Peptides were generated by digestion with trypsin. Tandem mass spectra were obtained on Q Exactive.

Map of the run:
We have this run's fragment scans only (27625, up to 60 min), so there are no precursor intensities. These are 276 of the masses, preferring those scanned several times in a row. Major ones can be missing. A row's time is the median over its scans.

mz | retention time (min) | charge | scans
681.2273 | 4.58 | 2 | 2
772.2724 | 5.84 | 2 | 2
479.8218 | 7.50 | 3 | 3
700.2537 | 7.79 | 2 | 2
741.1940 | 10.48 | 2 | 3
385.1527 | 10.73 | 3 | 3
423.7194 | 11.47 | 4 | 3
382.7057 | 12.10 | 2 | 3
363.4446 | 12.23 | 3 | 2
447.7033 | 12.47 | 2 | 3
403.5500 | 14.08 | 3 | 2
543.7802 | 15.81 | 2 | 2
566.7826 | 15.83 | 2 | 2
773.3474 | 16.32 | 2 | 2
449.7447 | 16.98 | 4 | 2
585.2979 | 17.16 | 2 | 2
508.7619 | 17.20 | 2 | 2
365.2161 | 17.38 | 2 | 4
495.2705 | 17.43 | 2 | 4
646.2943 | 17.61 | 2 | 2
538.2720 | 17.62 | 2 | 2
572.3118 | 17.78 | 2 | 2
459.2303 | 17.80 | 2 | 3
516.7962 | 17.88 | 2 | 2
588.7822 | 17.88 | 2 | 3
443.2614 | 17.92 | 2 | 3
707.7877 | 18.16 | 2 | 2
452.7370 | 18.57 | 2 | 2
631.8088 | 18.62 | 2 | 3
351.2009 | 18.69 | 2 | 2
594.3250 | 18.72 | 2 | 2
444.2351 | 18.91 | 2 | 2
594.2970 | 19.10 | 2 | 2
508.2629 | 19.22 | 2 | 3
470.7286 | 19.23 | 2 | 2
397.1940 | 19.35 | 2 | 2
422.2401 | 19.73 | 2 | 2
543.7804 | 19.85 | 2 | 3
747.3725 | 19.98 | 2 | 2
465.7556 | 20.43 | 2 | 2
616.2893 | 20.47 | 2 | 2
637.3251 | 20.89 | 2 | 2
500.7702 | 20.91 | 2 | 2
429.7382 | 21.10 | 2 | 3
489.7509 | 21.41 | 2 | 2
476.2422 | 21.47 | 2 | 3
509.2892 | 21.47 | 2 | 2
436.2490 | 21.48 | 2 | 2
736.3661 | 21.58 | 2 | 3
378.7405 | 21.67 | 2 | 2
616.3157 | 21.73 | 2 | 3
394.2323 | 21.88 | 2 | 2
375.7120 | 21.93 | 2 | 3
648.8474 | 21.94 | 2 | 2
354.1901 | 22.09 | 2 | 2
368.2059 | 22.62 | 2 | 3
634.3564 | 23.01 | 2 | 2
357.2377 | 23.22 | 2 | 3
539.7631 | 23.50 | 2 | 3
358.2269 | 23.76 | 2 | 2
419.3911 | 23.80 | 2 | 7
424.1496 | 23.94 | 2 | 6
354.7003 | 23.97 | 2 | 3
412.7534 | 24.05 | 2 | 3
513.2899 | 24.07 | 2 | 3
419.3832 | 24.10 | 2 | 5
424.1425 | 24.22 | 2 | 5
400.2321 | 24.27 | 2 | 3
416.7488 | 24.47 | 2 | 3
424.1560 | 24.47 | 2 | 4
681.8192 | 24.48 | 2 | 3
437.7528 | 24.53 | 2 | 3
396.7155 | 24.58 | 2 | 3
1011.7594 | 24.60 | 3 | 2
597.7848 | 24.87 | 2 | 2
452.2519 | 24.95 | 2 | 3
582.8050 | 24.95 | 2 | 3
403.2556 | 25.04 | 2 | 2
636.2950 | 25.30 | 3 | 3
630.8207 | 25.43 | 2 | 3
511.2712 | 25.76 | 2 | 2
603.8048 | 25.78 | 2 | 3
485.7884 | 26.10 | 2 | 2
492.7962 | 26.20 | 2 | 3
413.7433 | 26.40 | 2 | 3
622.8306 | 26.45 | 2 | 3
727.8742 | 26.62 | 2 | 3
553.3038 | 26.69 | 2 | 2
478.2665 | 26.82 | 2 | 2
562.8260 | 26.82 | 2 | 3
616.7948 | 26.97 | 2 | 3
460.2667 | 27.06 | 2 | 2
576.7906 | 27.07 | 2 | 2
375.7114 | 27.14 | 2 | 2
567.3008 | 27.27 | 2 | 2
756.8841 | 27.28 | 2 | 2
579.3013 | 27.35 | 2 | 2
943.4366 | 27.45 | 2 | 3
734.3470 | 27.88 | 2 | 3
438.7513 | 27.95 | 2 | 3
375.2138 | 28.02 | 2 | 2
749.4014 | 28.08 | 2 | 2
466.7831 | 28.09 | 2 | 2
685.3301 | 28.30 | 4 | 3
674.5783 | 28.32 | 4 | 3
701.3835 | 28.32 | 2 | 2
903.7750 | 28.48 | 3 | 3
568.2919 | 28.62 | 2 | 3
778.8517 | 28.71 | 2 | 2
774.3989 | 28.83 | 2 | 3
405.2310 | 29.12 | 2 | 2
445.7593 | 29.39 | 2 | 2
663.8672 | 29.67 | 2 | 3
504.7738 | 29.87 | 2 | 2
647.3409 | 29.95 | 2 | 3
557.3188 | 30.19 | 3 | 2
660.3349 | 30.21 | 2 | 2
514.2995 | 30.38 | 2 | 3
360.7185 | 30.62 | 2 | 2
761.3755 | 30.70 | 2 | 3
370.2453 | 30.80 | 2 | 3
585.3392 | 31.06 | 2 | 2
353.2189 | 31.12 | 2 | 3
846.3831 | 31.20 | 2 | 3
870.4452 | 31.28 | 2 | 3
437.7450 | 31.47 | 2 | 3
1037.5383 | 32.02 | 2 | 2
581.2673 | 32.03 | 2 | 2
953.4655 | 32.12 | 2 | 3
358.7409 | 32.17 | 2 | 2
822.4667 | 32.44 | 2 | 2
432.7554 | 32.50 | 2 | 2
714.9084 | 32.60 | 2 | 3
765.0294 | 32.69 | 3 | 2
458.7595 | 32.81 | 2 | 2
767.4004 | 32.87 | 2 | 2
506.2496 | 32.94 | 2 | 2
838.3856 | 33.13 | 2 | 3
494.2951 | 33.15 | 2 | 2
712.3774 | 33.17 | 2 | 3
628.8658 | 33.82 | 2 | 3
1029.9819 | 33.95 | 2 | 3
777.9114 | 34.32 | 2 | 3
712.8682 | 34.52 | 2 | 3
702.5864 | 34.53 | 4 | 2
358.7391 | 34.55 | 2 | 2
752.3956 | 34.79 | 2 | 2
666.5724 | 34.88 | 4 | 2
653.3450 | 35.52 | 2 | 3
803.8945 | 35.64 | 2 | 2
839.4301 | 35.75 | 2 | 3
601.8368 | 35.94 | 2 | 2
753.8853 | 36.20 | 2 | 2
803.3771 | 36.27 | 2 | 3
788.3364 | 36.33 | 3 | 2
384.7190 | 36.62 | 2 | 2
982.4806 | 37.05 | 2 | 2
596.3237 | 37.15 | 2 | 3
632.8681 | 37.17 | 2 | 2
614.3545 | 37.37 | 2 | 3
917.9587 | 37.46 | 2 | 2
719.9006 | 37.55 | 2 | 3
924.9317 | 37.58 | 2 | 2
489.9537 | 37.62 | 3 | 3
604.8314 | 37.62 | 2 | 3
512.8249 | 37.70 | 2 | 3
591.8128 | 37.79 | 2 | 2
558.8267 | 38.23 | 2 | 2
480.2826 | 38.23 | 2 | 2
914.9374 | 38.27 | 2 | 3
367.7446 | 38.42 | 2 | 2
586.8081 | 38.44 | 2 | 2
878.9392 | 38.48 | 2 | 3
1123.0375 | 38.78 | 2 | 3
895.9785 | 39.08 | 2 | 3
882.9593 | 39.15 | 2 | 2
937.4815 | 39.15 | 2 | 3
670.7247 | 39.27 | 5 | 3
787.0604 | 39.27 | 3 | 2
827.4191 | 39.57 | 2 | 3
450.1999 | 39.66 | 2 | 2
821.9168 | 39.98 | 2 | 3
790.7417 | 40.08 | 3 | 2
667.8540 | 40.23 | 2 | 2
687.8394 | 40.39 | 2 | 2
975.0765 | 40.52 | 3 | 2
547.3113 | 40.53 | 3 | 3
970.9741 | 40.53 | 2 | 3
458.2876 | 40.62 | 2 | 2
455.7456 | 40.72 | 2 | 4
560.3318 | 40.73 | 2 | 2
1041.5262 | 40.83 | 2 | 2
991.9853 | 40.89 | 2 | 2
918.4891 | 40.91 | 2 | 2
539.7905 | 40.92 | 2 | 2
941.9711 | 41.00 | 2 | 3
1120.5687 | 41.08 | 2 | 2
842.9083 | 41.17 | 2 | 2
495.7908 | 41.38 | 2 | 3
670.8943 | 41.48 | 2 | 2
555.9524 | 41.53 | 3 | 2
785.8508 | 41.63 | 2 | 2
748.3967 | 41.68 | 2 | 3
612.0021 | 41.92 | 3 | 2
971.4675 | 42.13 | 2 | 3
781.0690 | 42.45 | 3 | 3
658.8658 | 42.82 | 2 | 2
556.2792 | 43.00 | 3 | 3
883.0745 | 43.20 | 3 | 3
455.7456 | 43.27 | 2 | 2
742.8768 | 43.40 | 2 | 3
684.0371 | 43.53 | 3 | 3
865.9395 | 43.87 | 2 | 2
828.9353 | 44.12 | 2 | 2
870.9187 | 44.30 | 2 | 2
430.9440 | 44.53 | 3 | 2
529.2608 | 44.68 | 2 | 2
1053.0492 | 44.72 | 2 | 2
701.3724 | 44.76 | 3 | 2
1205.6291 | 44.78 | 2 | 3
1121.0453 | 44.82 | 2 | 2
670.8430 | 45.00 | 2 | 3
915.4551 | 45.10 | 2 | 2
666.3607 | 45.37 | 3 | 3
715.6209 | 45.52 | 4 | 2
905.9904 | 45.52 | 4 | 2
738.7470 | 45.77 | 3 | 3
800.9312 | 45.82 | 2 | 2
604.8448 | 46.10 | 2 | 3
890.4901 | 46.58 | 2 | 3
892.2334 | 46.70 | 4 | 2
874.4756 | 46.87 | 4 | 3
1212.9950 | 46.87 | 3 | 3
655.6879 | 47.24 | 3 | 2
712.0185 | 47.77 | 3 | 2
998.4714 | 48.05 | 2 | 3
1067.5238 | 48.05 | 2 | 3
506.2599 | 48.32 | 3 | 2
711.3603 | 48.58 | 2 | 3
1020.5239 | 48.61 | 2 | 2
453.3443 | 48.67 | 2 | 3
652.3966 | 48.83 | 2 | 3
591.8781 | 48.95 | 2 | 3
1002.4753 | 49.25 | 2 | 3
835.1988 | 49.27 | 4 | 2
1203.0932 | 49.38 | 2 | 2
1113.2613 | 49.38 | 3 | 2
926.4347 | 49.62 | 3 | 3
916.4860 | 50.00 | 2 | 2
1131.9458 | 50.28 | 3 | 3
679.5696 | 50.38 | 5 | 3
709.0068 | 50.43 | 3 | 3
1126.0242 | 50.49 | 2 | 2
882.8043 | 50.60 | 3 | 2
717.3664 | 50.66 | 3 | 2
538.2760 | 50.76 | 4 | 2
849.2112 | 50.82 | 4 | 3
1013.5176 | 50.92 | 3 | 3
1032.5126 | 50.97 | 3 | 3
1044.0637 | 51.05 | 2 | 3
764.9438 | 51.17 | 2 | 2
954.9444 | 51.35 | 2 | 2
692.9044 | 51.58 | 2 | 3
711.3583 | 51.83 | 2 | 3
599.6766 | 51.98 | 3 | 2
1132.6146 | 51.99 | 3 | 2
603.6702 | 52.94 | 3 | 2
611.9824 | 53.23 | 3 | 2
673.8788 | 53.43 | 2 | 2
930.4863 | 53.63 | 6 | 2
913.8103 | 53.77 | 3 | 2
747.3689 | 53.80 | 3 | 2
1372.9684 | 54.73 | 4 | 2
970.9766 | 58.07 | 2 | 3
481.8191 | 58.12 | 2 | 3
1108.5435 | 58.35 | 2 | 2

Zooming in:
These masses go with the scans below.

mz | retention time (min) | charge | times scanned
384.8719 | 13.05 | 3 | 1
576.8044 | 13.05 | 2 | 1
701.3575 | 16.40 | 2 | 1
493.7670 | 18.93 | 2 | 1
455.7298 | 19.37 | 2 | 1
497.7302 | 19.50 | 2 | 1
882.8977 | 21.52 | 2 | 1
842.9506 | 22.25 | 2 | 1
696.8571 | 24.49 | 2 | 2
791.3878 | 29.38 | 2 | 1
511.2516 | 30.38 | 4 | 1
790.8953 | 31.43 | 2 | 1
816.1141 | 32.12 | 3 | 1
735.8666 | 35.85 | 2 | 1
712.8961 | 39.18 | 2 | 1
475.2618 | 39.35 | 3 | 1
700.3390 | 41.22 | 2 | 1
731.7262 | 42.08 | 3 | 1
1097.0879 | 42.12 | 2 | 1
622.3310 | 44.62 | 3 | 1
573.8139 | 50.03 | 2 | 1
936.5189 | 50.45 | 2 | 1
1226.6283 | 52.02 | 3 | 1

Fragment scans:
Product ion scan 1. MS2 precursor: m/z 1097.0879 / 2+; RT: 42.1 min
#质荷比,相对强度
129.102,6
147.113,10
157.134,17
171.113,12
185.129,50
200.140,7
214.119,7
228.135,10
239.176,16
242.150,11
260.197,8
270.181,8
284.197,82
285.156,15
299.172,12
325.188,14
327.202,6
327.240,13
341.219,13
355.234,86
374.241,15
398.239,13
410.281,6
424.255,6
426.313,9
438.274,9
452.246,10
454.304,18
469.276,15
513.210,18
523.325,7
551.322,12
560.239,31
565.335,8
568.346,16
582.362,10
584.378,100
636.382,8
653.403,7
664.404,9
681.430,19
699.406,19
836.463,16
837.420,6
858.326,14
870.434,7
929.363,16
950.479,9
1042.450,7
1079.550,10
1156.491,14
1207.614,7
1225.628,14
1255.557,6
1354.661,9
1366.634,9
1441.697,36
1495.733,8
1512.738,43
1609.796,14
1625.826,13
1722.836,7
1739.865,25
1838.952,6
Proposed sequence: ALVAVNLASEEPYHDPLNIK
Est. probability: 0.99
Assigned peaks:
- y5, 584.378
- b4, 355.234
- b3, 284.197
- b2, 185.129
- y13, 1512.738
- y12, 1441.697
- y15, 1739.865
- b7, 681.430
- y6, 699.406
- b5, 454.304
- internal-PYHD, 513.210
- a2, 157.134
- y7, 836.463
- b6, 568.346
- internal-AVN, 285.156
- y3, 374.241
- internal-PLN, 325.188
- y10, 1225.628
- b15, 1609.796
- internal-AVNL, 398.239
- internal-LNI, 341.219
- a4, 327.240
- y14, 1625.826
- internal-VA, 171.113
- b6-NH3, 551.322
- internal-NLA, 299.172
- y9-NH3, 1079.550
- internal-NL, 228.135
- y1, 147.113
- y11, 1354.661
- internal-PLNI, 438.274
- b7-NH3, 664.404
- internal-VAV, 270.181
- y2, 260.197
- y15-NH3, 1722.836
- internal-VN, 214.119
- y10-H2O, 1207.614
- internal-NL-CO, 200.140
- y15 2+, 870.434
- internal-VNL, 327.202
- y1-H2O, 129.102

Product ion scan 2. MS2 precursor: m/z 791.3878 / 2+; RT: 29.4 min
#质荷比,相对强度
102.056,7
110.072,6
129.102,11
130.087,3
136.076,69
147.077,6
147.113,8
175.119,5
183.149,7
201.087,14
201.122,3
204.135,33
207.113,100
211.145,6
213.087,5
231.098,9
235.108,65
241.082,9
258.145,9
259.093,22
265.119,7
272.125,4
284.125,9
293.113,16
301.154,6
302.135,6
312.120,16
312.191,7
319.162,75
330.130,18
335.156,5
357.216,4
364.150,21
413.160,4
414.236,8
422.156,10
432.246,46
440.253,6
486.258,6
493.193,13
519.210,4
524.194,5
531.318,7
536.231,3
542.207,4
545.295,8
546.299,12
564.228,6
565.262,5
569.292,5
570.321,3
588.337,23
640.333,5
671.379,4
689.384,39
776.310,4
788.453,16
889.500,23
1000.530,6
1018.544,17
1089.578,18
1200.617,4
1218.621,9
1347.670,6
Proposed sequence: AYEEAETVTGVIN(+0.98)GK
Est. probability: 0.99
Assigned peaks:
- a2, 207.113
- y3, 319.162
- immonium Y, 136.076
- b2, 235.108
- y4, 432.246
- y7, 689.384
- y2, 204.135
- y6, 588.337
- y9, 889.500
- internal-EE, 259.093
- b3, 364.150
- y11, 1089.578
- internal-EEA, 330.130
- y10, 1018.544
- internal-YE, 293.113
- internal-EEA-H2O, 312.120
- y8, 788.453
- internal-EA, 201.087
- b4, 493.193
- y1-H2O, 129.102
- internal-YEE, 422.156
- internal-EE-H2O, 241.082
- y12, 1218.621
- internal-VTG, 258.145
- internal-ET, 231.098
- y11 2+, 545.295
- y1, 147.113
- y4-H2O, 414.236
- immonium E, 102.056
- y5, 531.318
- internal-YE-CO, 265.119
- b5, 564.228
- y13, 1347.670
- y3-NH3, 302.135
- y10-H2O, 1000.530
- internal-ET-H2O, 213.087
- y7-H2O, 671.379
- internal-VTGV, 357.216
- y12-H2O, 1200.617
- b7-H2O, 776.310
- y1-NH3, 130.087
- internal-TV, 201.122

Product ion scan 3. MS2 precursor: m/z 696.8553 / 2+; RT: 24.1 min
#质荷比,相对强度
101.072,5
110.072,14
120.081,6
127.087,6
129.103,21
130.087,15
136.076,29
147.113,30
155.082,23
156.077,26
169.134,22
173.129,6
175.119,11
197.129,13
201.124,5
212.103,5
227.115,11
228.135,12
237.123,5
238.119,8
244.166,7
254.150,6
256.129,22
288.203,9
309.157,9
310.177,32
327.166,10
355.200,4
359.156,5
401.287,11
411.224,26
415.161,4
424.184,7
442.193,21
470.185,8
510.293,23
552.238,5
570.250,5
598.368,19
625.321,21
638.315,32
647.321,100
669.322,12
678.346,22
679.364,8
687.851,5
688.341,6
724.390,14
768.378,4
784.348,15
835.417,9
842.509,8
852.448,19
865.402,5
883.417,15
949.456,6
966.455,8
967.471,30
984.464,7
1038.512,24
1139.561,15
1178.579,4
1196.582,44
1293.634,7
Proposed sequence: VPGTADQVDVTYK
Est. probability: 0.99
Assigned peaks:
- y12 2+, 647.321
- y11, 1196.582
- y12-H2O 2+, 638.315
- y2, 310.177
- y8, 967.471
- y1, 147.113
- immonium Y, 136.076
- y3, 411.224
- y9, 1038.512
- internal-PG, 155.082
- y4, 510.293
- a2, 169.134
- internal-PGT, 256.129
- internal-PGTAD, 442.193
- y5, 625.321
- y1-H2O, 129.103
- y7, 852.448
- b9, 883.417
- y10, 1139.561
- y1-NH3, 130.087
- y6, 724.390
- b2, 197.129
- internal-QV, 228.135
- b7, 669.322
- internal-PGTA, 327.166
- y7-NH3, 835.417
- internal-PGT-H2O, 238.119
- y12, 1293.634
- b3, 254.150
- precursor-NH3 2+, 688.341
- y8-H2O, 949.456
- internal-PG-CO, 127.087
- internal-VT-CO, 173.129
- internal-VT, 201.124
- internal-PGTADQ, 570.250
- b9-H2O, 865.402
- immonium Q, 101.072
- precursor-H2O 2+, 687.851
- y11-H2O, 1178.579
- b4, 355.200

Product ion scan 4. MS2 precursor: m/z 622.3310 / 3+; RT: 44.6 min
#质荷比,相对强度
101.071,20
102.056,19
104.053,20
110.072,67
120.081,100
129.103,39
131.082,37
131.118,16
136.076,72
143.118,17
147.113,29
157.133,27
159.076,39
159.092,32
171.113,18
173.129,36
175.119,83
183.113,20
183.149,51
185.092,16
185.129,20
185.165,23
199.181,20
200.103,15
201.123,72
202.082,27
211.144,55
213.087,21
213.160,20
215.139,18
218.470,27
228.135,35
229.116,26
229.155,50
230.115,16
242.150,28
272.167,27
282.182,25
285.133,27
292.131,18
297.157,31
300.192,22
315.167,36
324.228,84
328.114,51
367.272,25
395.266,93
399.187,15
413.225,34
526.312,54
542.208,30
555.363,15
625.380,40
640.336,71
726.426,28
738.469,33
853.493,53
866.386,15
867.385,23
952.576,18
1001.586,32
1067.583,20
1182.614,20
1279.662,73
Proposed sequence: SAINSLPDDVDLVITHR
Est. probability: 0.99
Assigned peaks:
- y1, 175.119
- y11, 1279.662
- y11 2+, 640.336
- immonium H, 110.072
- y4, 526.312
- y7, 853.493
- internal-PDD, 328.114
- y5, 625.380
- b2, 159.076
- a2, 131.082
- internal-INS, 315.167
- y3, 413.225
- y6, 738.469
- internal-INS-H2O, 297.157
- internal-PDDVD, 542.208
- y9, 1067.583
- y10, 1182.614

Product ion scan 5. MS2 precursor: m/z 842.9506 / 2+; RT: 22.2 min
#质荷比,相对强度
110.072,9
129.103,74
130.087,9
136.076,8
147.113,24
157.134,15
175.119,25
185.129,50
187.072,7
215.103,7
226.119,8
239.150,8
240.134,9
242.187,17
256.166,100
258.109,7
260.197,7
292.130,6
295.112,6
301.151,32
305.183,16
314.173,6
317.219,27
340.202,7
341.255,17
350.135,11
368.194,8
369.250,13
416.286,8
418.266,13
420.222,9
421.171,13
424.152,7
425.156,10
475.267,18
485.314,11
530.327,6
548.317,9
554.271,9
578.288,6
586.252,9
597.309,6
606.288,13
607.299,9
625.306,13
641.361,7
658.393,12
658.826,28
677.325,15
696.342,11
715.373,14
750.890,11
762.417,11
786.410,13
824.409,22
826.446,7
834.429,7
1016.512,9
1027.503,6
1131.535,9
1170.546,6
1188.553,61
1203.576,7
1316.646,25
Proposed sequence: IAALKGDNEDQNVGIK
Est. probability: 0.99
Assigned peaks:
- b3, 256.166
- y1-H2O, 129.103
- y11, 1188.553
- b2, 185.129
- internal-KGD, 301.151
- y12 2+, 658.826
- y3, 317.219
- y12, 1316.646
- y1, 147.113
- y2-H2O, 242.187
- a4, 341.255
- a2, 157.134
- y13 2+, 715.373
- y15 2+, 786.410
- b4, 369.250
- y6, 658.393
- y14 2+, 750.890
- y1-NH3, 130.087
- y9, 1016.512
- y10, 1131.535
- y4, 416.286
- y6-NH3, 641.361
- precursor-NH3 2+, 834.429
- y2, 260.197
- y11-H2O, 1170.546
- b10, 1027.503
- b11 2+, 578.288
- y5, 530.327

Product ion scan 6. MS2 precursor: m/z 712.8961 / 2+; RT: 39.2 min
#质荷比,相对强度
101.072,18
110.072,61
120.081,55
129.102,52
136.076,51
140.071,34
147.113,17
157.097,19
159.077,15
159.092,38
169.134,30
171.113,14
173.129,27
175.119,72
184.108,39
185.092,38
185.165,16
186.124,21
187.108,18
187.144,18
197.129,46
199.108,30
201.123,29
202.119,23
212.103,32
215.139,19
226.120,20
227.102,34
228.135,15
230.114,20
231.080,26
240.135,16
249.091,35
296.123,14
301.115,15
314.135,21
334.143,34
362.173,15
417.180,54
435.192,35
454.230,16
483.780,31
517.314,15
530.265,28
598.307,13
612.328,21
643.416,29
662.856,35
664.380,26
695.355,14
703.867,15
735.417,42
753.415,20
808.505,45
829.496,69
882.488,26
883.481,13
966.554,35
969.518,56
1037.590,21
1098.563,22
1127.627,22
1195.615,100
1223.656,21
Proposed sequence: VTGEAHWEILLR picked at isotope +1
Est. probability: 0.90
Assigned peaks:
- y1, 175.119
- y6, 829.496
- immonium H, 110.072
- immonium W, 159.092
- y11 2+, 662.856
- y7, 966.554
- y7 2+, 483.780
- b2, 201.123
- y5, 643.416
- a2, 173.129
- y10 2+, 612.328
- y8, 1037.590
- y10, 1223.656
- b3-H2O, 240.135

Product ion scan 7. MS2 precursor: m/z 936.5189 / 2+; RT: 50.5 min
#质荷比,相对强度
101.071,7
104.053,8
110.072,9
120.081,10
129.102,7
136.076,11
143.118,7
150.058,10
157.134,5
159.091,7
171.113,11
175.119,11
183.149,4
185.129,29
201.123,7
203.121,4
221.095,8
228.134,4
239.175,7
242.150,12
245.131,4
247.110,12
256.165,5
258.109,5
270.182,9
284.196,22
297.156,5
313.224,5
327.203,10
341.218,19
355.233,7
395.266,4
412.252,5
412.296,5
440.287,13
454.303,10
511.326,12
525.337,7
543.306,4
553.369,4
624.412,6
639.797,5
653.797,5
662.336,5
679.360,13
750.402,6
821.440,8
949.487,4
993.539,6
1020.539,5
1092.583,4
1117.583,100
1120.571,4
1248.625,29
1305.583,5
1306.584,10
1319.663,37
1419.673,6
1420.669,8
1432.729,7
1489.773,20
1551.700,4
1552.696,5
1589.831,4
Proposed sequence: IAVVGIAMPAQAAPYLMR
Est. probability: 0.99
Assigned peaks:
- y10, 1117.583
- y12, 1319.663
- y11, 1248.625
- b2, 185.129
- b3, 284.196
- y14, 1489.773
- internal-VGIA, 341.218
- b5, 440.287
- y5, 679.360
- internal-GIA, 242.150
- immonium Y, 136.076
- internal-AV, 171.113
- y1, 175.119
- internal-AVVG, 327.203
- internal-AVV, 270.182
- immonium M, 104.053
- y7, 821.440
- internal-AV-CO, 143.118
- immonium Q, 101.071
- y13, 1432.729
- y6, 750.402
- b7, 624.412
- a2, 157.134
- internal-VVG, 256.165
- y5-NH3, 662.336
- y9, 1020.539
- internal-PAQ, 297.156
- y8, 949.487
- b6, 553.369
- internal-LM, 245.131

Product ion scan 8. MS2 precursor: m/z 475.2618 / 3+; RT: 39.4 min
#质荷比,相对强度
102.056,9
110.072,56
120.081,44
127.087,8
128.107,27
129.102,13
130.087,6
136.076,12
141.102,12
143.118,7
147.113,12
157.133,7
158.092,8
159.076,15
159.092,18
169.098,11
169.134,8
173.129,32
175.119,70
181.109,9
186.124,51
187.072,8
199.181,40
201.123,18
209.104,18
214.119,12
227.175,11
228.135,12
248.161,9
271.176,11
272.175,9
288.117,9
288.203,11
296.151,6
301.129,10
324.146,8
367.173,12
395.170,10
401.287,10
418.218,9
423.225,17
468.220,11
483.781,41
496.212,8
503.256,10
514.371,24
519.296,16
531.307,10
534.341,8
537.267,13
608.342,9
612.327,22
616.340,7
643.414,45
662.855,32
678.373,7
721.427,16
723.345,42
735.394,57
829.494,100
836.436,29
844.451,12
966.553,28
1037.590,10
Proposed sequence: VTGEAHWEILLR
Est. probability: 0.99
Assigned peaks:
- y6, 829.494
- y1, 175.119
- immonium H, 110.072
- y5, 643.414
- y7 2+, 483.781
- internal-IL-CO, 199.181
- a2, 173.129
- y11 2+, 662.855
- y7, 966.553
- y4, 514.371
- y10 2+, 612.327
- internal-AH, 209.104
- immonium W, 159.092
- b2, 201.123
- y8 2+, 519.296
- internal-TG, 159.076
- y2-NH3, 271.176
- internal-IL, 227.175
- y2, 288.203
- internal-GEAH, 395.170
- y3, 401.287
- y8, 1037.590
- immonium E, 102.056
- internal-AH-CO, 181.109
- internal-TGE, 288.117
- y1-NH3, 158.092
- internal-GE, 187.072
- internal-HW, 324.146
- internal-HW-CO, 296.151
Probably mixed in: NVGFIGWR [z=2] - b2 214.119, y3 418.218, y4 531.307, y5 678.373, y6 735.394

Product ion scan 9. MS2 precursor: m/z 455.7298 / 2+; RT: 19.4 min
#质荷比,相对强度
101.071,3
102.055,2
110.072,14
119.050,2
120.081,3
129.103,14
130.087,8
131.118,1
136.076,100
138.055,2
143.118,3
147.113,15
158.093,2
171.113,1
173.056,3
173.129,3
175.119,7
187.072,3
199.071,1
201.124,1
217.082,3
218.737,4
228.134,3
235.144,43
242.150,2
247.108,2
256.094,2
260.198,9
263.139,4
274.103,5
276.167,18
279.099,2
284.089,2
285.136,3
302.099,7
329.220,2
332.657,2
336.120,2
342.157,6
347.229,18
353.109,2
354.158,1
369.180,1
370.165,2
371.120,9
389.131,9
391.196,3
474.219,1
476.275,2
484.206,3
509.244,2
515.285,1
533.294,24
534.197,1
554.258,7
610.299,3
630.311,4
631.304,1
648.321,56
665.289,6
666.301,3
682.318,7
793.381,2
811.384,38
Proposed sequence: VYDGESLK
Est. probability: 0.99
Assigned peaks:
- immonium Y, 136.076
- y6, 648.321
- a2, 235.144
- y7, 811.384
- y5, 533.294
- y3, 347.229
- y1, 147.113
- y1-H2O, 129.103
- y2, 260.198
- internal-DGES, 389.131
- y1-NH3, 130.087
- internal-DGE, 302.099
- internal-GES, 274.103
- b2, 263.139
- y6-H2O, 630.311
- internal-DG, 173.056
- internal-ES, 217.082
- internal-GE, 187.072
- internal-SL-CO, 173.129
- internal-YD, 279.099
- y7-H2O, 793.381
- internal-GES-H2O, 256.094
- y4, 476.275
- internal-YDG, 336.120
- immonium E, 102.055
- internal-DGE-H2O, 284.089
- y3-H2O, 329.220
- internal-ES-H2O, 199.071
- internal-SL, 201.124
- y5-H2O, 515.285

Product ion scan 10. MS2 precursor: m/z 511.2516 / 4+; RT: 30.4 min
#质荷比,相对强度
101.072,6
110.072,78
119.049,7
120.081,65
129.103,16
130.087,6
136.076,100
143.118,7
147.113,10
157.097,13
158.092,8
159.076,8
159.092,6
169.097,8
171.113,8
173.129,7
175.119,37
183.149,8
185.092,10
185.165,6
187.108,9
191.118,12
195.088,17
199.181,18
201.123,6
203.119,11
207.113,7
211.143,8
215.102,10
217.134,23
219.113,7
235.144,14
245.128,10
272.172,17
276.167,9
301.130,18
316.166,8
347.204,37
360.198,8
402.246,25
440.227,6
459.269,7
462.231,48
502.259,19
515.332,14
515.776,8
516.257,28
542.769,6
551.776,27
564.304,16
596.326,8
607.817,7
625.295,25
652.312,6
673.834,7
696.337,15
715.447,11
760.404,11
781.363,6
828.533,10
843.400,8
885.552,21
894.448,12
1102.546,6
Proposed sequence: YHTHIELHAPFAYDATR
Est. probability: 0.99
Assigned peaks:
- immonium Y, 136.076
- immonium H, 110.072
- immonium F, 120.081
- y4, 462.231
- y1, 175.119
- y3, 347.204
- b8 2+, 516.257
- b9 2+, 551.776
- y5, 625.295
- internal-PF-CO, 217.134
- b2, 301.130
- y6, 696.337
- b7, 894.448
- internal-FA-CO, 191.118
- internal-PF, 245.128
- y2, 276.167
- internal-AP, 169.097
- internal-APF, 316.166
- y7, 843.400
- y1-NH3, 158.092
- internal-FA, 219.113
- b11 2+, 673.834
- b6, 781.363
- b9, 1102.546
- b9-H2O 2+, 542.769

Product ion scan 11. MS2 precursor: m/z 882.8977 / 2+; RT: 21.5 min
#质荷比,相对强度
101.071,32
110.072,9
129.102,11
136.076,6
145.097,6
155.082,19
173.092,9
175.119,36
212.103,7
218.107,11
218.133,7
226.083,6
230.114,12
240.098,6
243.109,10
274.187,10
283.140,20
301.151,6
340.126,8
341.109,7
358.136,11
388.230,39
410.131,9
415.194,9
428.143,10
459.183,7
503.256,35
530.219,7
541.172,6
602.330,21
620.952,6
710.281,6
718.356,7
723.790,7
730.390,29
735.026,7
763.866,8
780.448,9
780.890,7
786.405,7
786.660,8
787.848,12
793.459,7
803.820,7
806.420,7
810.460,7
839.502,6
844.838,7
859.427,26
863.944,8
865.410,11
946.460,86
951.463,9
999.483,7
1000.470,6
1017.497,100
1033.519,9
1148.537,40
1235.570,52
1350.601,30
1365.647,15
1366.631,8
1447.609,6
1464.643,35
Proposed sequence: ATQNDSMASEQVDNVR
Est. probability: 0.99
Assigned peaks:
- y9, 1017.497
- y8, 946.460
- y11, 1235.570
- y10, 1148.537
- y3, 388.230
- y1, 175.119
- y13, 1464.643
- y4, 503.256
- immonium Q, 101.071
- y12, 1350.601
- y6, 730.390
- y7, 859.427
- y5, 602.330
- b3-H2O, 283.140
- b2-H2O, 155.082
- y14-H2O 2+, 787.848
- internal-TQ, 230.114
- internal-QND, 358.136
- y2, 274.187
- internal-QN, 243.109
- b2, 173.092
- b4, 415.194
- b5, 530.219
- y9-H2O, 999.483
- internal-TQ-H2O, 212.103
- internal-TQND, 459.183
- y9-NH3, 1000.470
- y13-NH3, 1447.609
- a2, 145.097
- b3, 301.151

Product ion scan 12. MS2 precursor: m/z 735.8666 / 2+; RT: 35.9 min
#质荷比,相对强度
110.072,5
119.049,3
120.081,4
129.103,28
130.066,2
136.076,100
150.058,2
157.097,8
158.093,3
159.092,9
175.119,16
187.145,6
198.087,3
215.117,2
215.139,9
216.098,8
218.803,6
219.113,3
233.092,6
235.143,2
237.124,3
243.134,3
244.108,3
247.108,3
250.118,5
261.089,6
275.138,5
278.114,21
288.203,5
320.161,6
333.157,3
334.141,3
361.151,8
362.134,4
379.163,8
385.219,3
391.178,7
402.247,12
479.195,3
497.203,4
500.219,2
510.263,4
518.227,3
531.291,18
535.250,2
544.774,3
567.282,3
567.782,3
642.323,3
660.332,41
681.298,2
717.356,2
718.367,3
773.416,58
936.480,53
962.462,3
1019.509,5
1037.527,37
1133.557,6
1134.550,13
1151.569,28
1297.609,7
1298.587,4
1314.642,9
Proposed sequence: GVYNTYIEENLR
Est. probability: 0.99
Assigned peaks:
- immonium Y, 136.076
- y6, 773.416
- y7, 936.480
- y5, 660.332
- y8, 1037.527
- a2, 129.103
- y9, 1151.569
- internal-YN, 278.114
- y4, 531.291
- y1, 175.119
- y9-NH3, 1134.550
- y3, 402.247
- internal-IE-CO, 215.139
- y10, 1314.642
- internal-YNT, 379.163
- internal-YNT-H2O, 361.151
- internal-NT, 216.098
- b2, 157.097
- y10-NH3, 1297.609
- b3, 320.161
- y9-H2O, 1133.557
- y8-H2O, 1019.509
- y2, 288.203
- internal-YN-CO, 250.118
- y8-H2O 2+, 510.263
- y5-H2O, 642.323
- y9-NH3 2+, 567.782
- y9-H2O 2+, 567.282
- y3-NH3, 385.219
- b5-NH3, 518.227
- y1-NH3, 158.093
- internal-NT-H2O, 198.087
- internal-IE, 243.134
- b5, 535.250

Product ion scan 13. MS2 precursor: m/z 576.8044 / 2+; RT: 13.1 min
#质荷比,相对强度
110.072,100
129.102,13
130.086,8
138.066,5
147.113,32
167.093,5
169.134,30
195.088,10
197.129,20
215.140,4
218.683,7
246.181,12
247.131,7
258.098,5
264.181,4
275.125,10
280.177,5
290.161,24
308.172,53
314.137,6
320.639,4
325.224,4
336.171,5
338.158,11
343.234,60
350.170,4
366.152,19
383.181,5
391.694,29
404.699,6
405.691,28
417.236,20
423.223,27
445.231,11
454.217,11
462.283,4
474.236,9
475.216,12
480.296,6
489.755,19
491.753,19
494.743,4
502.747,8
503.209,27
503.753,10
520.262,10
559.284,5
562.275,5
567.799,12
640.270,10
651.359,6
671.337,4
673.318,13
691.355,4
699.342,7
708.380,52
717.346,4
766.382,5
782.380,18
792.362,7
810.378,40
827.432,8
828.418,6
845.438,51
Proposed sequence: LGHHGGNHPVK
Est. probability: 0.99
Assigned peaks:
- immonium H, 110.072
- y3, 343.234
- b3, 308.172
- y7, 708.380
- y8, 845.438
- b8, 810.378
- y1, 147.113
- internal-PV-CO, 169.134
- b8 2+, 405.691
- y8 2+, 423.223
- b3-H2O, 290.161
- a4, 417.236
- internal-PV, 197.129
- internal-HGGN, 366.152
- y9 2+, 491.753
- a8, 782.380
- b7, 673.318
- y1-H2O, 129.102
- y2, 246.181
- precursor-H2O 2+, 567.799
- b4, 445.231
- b9 2+, 454.217
- internal-GH, 195.088
- y10 2+, 520.262
- internal-HH, 275.125
- b10 2+, 503.753
- y1-NH3, 130.086
- b8-H2O, 792.362
- internal-HH-CO, 247.131
- y6, 651.359
- y4, 480.296
- y8-NH3, 828.418
- internal-GH-CO, 167.093
- a3, 280.177
- y3-H2O, 325.224
- y7-NH3, 691.355
- y4-H2O, 462.283
- b10-H2O 2+, 494.743

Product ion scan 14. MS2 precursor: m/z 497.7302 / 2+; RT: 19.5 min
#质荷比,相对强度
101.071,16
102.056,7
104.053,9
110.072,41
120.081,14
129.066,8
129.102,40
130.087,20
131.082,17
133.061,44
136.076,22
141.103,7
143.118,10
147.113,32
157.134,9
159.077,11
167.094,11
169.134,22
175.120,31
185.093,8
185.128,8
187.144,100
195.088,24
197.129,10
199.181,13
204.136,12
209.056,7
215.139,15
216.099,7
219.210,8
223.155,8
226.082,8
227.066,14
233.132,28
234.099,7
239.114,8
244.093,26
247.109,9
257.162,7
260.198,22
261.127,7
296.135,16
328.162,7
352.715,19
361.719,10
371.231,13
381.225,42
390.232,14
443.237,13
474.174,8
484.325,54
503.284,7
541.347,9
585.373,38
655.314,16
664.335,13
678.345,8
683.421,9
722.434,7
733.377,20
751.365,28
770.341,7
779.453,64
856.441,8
Proposed sequence: DQSGSMELK
Est. probability: 0.98
Assigned peaks:
- y1-H2O, 129.102
- y1, 147.113
- y7, 751.365
- b2, 244.093
- y2, 260.198
- y1-NH3, 130.087
- immonium Q, 101.071
- b2-NH3, 227.066
- y6, 664.335
- y3-H2O, 371.231
- immonium M, 104.053
- b2-H2O, 226.082
- a2, 216.099
- immonium E, 102.056

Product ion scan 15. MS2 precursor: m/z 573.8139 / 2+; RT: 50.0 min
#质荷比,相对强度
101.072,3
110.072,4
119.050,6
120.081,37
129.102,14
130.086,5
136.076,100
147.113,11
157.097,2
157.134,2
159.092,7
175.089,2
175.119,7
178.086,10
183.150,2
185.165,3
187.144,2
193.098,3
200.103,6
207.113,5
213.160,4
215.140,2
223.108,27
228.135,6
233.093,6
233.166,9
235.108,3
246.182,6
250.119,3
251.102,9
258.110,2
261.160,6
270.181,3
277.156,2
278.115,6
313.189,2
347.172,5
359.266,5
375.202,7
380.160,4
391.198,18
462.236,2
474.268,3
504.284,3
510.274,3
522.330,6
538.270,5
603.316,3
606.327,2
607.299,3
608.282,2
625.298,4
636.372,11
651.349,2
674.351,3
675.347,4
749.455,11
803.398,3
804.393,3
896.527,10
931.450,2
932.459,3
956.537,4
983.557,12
Proposed sequence: YSFLNYLVK
Est. probability: 0.98
Assigned peaks:
- immonium Y, 136.076
- immonium F, 120.081
- a2, 223.108
- internal-LNY, 391.198
- y1-H2O, 129.102
- y8, 983.557
- y5, 636.372
- y1, 147.113
- y6, 749.455
- y7, 896.527
- b2, 251.102
- internal-FL-CO, 233.166
- internal-FLN, 375.202
- internal-NY, 278.115
- internal-FL, 261.160
- internal-LN, 228.135
- y2, 246.182
- y4, 522.330
- b2-H2O, 233.093
- y1-NH3, 130.086
- y3, 359.266
- internal-SF-CO, 207.113
- internal-FLNY, 538.270
- b3-H2O, 380.160
- internal-LV, 213.160
- b5, 625.298
- internal-NY-CO, 250.119
- internal-LNYL, 504.284
- internal-LV-CO, 185.165
- internal-SF, 235.108
- internal-YL, 277.156
- internal-SFLN, 462.236

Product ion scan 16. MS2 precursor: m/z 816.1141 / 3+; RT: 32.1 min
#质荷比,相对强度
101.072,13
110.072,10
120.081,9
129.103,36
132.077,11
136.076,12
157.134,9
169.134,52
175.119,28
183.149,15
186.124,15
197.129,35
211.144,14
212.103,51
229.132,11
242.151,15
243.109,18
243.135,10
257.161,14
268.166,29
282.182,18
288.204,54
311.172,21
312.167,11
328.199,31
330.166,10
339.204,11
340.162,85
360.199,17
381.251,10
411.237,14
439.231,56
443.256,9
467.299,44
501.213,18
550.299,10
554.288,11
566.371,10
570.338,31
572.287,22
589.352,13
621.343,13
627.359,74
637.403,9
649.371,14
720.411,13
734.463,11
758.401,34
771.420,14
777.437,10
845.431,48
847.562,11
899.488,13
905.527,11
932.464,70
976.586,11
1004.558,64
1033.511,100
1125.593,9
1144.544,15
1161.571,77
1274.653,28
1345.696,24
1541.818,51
Proposed sequence: VPNQPLAGKPVAIQTSSMGPIGGAR
Est. probability: 0.99
Assigned peaks:
- y11, 1033.511
- internal-PNQ, 340.162
- y12, 1161.571
- y7, 627.359
- y10, 932.464
- y21 2+, 1004.558
- b4, 439.231
- a2, 169.134
- y16, 1541.818
- internal-PN, 212.103
- y9, 845.431
- internal-PLAGK, 467.299
- b2, 197.129
- y8, 758.401
- y6, 570.338
- internal-PVA, 268.166
- y1, 175.119
- y13, 1274.653
- y14, 1345.696
- y12-H2O 2+, 572.287
- b3, 311.172
- internal-PLA, 282.182
- internal-NQ, 243.109
- y4, 360.199
- internal-IQ, 242.151
- y12-NH3, 1144.544
- internal-PL-CO, 183.149
- internal-GK, 186.124
- internal-PL, 211.144
- y16 2+, 771.420
- internal-AGK, 257.161
- b6, 649.371
- a4, 411.237
- y19 2+, 899.488
- b7, 720.411
- immonium Q, 101.072
- internal-QPL, 339.204
- y2-NH3, 229.132
- b9, 905.527
- internal-PVAI, 381.251
- internal-PNQPL, 550.299

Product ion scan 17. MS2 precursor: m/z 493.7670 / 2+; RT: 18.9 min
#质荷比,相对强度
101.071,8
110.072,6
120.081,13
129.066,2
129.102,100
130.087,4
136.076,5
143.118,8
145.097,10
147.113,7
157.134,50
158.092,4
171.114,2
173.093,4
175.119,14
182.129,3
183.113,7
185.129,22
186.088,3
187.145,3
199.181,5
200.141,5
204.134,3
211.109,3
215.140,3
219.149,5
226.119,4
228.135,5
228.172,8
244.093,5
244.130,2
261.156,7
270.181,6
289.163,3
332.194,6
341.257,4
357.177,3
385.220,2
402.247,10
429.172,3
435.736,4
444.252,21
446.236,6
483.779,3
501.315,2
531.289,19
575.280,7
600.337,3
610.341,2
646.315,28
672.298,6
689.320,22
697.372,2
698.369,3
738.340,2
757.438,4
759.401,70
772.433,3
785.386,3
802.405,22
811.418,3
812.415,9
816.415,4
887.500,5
Proposed sequence: ALLNENANK
Est. probability: 0.99
Assigned peaks:
- y1-H2O, 129.102
- a2, 157.134
- y7, 802.405
- b2, 185.129
- y6, 689.320
- y5, 575.280
- y2, 261.156
- y1, 147.113
- y4, 446.236
- y6-NH3, 672.298
- y3, 332.194
- y1-NH3, 130.087
- y7-NH3, 785.386
- internal-LNE, 357.177
- internal-NENA, 429.172
- y2-NH3, 244.130

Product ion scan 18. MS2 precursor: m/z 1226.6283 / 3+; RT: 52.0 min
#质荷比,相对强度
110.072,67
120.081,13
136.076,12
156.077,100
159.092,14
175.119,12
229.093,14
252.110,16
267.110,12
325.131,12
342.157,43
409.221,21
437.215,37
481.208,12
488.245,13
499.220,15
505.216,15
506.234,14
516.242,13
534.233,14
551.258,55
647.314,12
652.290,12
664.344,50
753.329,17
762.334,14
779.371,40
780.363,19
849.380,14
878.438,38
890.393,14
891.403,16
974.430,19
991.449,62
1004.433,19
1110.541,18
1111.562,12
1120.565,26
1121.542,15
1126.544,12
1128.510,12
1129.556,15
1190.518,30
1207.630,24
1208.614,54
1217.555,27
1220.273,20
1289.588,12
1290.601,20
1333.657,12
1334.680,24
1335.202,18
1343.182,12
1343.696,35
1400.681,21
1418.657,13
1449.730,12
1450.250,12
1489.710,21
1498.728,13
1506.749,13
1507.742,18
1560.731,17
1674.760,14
Proposed sequence: no reliable match

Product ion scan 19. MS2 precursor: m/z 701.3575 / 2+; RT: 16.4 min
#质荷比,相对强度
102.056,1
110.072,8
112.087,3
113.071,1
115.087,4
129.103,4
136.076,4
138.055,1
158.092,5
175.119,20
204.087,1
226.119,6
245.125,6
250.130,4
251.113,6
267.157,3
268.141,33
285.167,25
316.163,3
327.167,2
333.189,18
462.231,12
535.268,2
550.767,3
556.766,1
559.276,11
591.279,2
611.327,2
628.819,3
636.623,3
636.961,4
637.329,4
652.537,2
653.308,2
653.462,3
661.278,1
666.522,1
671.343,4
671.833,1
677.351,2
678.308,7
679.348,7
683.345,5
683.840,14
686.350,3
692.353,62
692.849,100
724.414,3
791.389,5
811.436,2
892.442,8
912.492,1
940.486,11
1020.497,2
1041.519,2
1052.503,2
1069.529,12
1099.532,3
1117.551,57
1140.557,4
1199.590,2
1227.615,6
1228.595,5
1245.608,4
Proposed sequence: QRPQTLSEEASR
Est. probability: 0.99
Assigned peaks:
- precursor-NH3 2+, 692.849
- precursor-H2O 2+, 692.353
- y10, 1117.551
- b2-NH3, 268.141
- b2, 285.167
- y1, 175.119
- y3, 333.189
- b9, 1069.529
- y4, 462.231
- y10 2+, 559.276
- b8, 940.486
- y8, 892.442
- y6, 678.308
- y2-NH3, 245.125
- internal-PQ, 226.119
- y1-NH3, 158.092
- y7, 791.389
- b10, 1140.557
- y11 2+, 637.329
- y11-NH3 2+, 628.819
- b6, 724.414
- y3-NH3, 316.163
- b2-H2O, 267.157
- immonium R-NH3, 112.087
- y10-NH3 2+, 550.767
- y10-H2O, 1099.532
- b5, 611.327
- y5, 591.279
- y9, 1020.497
- b9 2+, 535.268
- b7, 811.436
- internal-PQT, 327.167
- b9-NH3, 1052.503
- immonium E, 102.056
- y6-NH3, 661.278
- a8, 912.492

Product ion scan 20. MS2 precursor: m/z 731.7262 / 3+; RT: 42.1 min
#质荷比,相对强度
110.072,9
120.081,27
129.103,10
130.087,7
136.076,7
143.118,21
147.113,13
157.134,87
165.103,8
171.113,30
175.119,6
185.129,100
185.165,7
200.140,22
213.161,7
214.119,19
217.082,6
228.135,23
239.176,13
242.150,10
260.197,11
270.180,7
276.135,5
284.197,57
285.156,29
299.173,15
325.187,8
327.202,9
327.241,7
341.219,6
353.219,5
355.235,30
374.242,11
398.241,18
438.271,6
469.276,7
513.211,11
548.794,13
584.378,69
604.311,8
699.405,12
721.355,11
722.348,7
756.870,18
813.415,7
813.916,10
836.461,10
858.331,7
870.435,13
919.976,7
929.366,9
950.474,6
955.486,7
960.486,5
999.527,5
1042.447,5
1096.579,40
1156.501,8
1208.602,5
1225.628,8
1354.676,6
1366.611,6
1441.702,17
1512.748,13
Same neutral mass as scan 1, at another charge and at about the same time. The peaks in common include scan 1's y5, y6, y7, y10, y11, y12, y13 and y15 2+.
Proposed sequence: ALVAVNLASEEPYHDPLNIK
Est. probability: 0.99
Assigned peaks:
- b2, 185.129
- a2, 157.134
- y5, 584.378
- b3, 284.197
- y9, 1096.579
- internal-VA, 171.113
- b4, 355.235
- internal-AVN, 285.156
- internal-NL, 228.135
- internal-NL-CO, 200.140
- internal-VA-CO, 143.118
- internal-VN, 214.119
- y13 2+, 756.870
- internal-AVNL, 398.241
- y12, 1441.702
- internal-NLA, 299.173
- y9 2+, 548.794
- y1, 147.113
- y15 2+, 870.435
- y13, 1512.748
- y6, 699.405
- y12 2+, 721.355
- y2, 260.197
- internal-PYHD, 513.211
- y3, 374.242
- y1-H2O, 129.103
- y7, 836.461
- y14 2+ 13C, 813.916
- immonium H, 110.072
- internal-VNL, 327.202
- y10-H2O 2+, 604.311
- y10, 1225.628
- internal-PLN, 325.187
- y14 2+, 813.415
- y17 2+, 955.486
- immonium Y, 136.076
- internal-LV, 213.161
- internal-LV-CO, 185.165
- y16 2+, 919.976
- a4, 327.241
- y1-NH3, 130.087
- internal-VAV, 270.180
- y11, 1354.676
- internal-PLNI, 438.271
- internal-SE, 217.082
- internal-LNI, 341.219
- y8, 999.527
- y10-NH3, 1208.602

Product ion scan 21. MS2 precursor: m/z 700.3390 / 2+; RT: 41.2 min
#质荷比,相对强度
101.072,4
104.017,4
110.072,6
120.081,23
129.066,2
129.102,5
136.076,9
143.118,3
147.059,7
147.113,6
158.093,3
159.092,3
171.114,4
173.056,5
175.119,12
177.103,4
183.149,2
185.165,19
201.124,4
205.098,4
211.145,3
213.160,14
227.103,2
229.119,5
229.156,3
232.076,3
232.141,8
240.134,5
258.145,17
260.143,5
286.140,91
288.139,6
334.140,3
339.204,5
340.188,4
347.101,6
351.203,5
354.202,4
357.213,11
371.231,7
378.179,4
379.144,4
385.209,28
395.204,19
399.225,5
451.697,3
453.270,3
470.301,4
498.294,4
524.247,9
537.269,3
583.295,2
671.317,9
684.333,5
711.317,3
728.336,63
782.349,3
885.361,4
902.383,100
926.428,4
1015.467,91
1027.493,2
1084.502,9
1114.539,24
Proposed sequence: GDIVLC(+71.04)GFEYGR
Est. probability: 0.99
Assigned peaks:
- y7, 902.383
- b3, 286.140
- y8, 1015.467
- y6, 728.336
- b4, 385.209
- y9, 1114.539
- immonium F, 120.081
- internal-IV-CO, 185.165
- y3, 395.204
- a3, 258.145
- internal-IV, 213.160
- y1, 175.119
- a4, 357.213
- y4, 524.247
- immonium Y, 136.076
- y5, 671.317
- y2, 232.141
- internal-LC(+71.04), 288.139
- internal-DI, 229.119
- internal-LC(+71.04)-CO, 260.143
- b2, 173.056
- y7-NH3, 885.361
- a5, 470.301
- b5, 498.294
- internal-C(+71.04)GF, 379.144
- internal-DI-CO, 201.124
- internal-GF-CO, 177.103
- internal-GF, 205.098
- y3-NH3, 378.179
- y7 2+, 451.697
- internal-GFE, 334.140
- internal-C(+71.04)G, 232.076
- y1-NH3, 158.093
- y6-NH3, 711.317

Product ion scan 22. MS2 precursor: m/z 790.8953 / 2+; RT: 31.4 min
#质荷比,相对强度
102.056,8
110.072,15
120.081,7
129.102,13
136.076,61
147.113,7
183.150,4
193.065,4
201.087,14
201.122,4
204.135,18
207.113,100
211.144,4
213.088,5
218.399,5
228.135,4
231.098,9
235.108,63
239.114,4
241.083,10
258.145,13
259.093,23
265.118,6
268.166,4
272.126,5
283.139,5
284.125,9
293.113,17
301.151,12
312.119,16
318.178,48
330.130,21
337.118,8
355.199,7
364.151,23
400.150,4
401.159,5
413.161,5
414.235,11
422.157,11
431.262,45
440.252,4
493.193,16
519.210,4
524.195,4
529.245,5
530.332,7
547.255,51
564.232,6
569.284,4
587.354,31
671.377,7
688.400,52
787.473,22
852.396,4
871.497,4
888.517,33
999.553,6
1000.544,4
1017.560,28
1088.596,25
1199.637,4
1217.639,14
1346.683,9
Compared with scan 2, this peptide measures about 0.98 Da lighter. Shared peaks include scan 2's b2, b3, b4, b5, y1 and y2. Moved by the same mass: scan 2's y3 to 318.178, y4 to 431.262, y5 to 530.332, y6 to 587.354, y7 to 688.400.
Proposed sequence: AYEEAETVTGVINGK
Est. probability: 0.99
Assigned peaks:
- a2, 207.113
- b2, 235.108
- immonium Y, 136.076
- y7, 688.400
- y3, 318.178
- y4, 431.262
- y9, 888.517
- y6, 587.354
- y10, 1017.560
- y11, 1088.596
- b3, 364.151
- internal-EE, 259.093
- y8, 787.473
- internal-EEA, 330.130
- y2, 204.135
- internal-YE, 293.113
- b4, 493.193
- internal-EEA-H2O, 312.119
- internal-EA, 201.087
- y12, 1217.639
- internal-VTG, 258.145
- y1-H2O, 129.102
- y3-NH3, 301.151
- y4-NH3, 414.235
- internal-YEE, 422.157
- internal-EE-H2O, 241.083
- y13, 1346.683
- internal-ET, 231.098
- immonium E, 102.056
- y7-NH3, 671.377
- y5, 530.332
- y1, 147.113
- b5, 564.232
- y10-H2O, 999.553
- internal-YE-CO, 265.118
- internal-ET-H2O, 213.088
- y12-H2O, 1199.637
- internal-IN, 228.135
- internal-TV, 201.122
- y9-NH3, 871.497

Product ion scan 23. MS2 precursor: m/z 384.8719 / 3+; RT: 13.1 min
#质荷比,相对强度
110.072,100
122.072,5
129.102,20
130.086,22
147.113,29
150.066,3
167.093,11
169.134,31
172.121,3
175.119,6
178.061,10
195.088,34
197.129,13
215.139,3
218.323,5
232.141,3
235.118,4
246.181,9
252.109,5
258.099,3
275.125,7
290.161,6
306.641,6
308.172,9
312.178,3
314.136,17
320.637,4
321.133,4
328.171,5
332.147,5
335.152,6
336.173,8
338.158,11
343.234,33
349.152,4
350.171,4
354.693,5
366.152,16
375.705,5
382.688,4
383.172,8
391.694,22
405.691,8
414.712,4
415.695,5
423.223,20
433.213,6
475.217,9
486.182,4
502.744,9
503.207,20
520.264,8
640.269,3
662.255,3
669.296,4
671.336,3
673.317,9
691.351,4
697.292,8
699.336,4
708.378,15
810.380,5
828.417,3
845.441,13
The same neutral mass as scan 13, at another charge and at about the same time. The peaks in common include that scan's b8 2+, y1, y2, y3, y7, y8, y8 2+ and y10 2+.
Proposed sequence: LGHHGGNHPVK
Est. probability: 0.99
Assigned peaks:
- immonium H, 110.072
- internal-GH, 195.088
- y3, 343.234
- internal-PV-CO, 169.134
- y1, 147.113
- y1-NH3, 130.086
- y1-H2O, 129.102
- y8 2+, 423.223
- internal-HGGN, 366.152
- y7, 708.378
- y8, 845.441
- internal-PV, 197.129
- internal-GH-CO, 167.093
- b3, 308.172
- y2, 246.181
- b7, 673.317
- b8 2+, 405.691
- y10 2+, 520.264
- internal-HH, 275.125
- b3-H2O, 290.161
- internal-NH, 252.109
- y9 3+, 328.171
- b8, 810.380
- y7 2+, 354.693
- internal-GHH, 332.147
- internal-HP, 235.118
- y8-NH3 2+, 414.712
- y7-NH3, 691.351
- y8-NH3, 828.417
- y3 2+, 172.121

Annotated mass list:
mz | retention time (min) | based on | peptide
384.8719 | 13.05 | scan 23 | LGHHGGNHPVK
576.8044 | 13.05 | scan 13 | LGHHGGNHPVK
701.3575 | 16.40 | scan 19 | QRPQTLSEEASR
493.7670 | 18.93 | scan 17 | ALLNENANK
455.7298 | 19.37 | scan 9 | VYDGESLK
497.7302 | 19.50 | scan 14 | DQSGSMELK
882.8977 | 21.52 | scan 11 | ATQNDSMASEQVDNVR
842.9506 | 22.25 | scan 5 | IAALKGDNEDQNVGIK
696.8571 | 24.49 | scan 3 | VPGTADQVDVTYK
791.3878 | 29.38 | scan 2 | AYEEAETVTGVIN(+0.98)GK
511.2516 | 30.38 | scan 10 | YHTHIELHAPFAYDATR
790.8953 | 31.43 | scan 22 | AYEEAETVTGVINGK
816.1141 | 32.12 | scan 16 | VPNQPLAGKPVAIQTSSMGPIGGAR
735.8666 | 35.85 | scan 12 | GVYNTYIEENLR
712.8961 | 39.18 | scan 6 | VTGEAHWEILLR picked at isotope +1
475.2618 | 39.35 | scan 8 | VTGEAHWEILLR
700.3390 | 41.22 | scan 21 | GDIVLC(+71.04)GFEYGR
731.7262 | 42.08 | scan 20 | ALVAVNLASEEPYHDPLNIK
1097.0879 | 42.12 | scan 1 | ALVAVNLASEEPYHDPLNIK
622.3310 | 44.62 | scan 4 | SAINSLPDDVDLVITHR
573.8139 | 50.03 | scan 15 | YSFLNYLVK
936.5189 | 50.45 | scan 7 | IAVVGIAMPAQAAPYLMR
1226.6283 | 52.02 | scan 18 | not assigned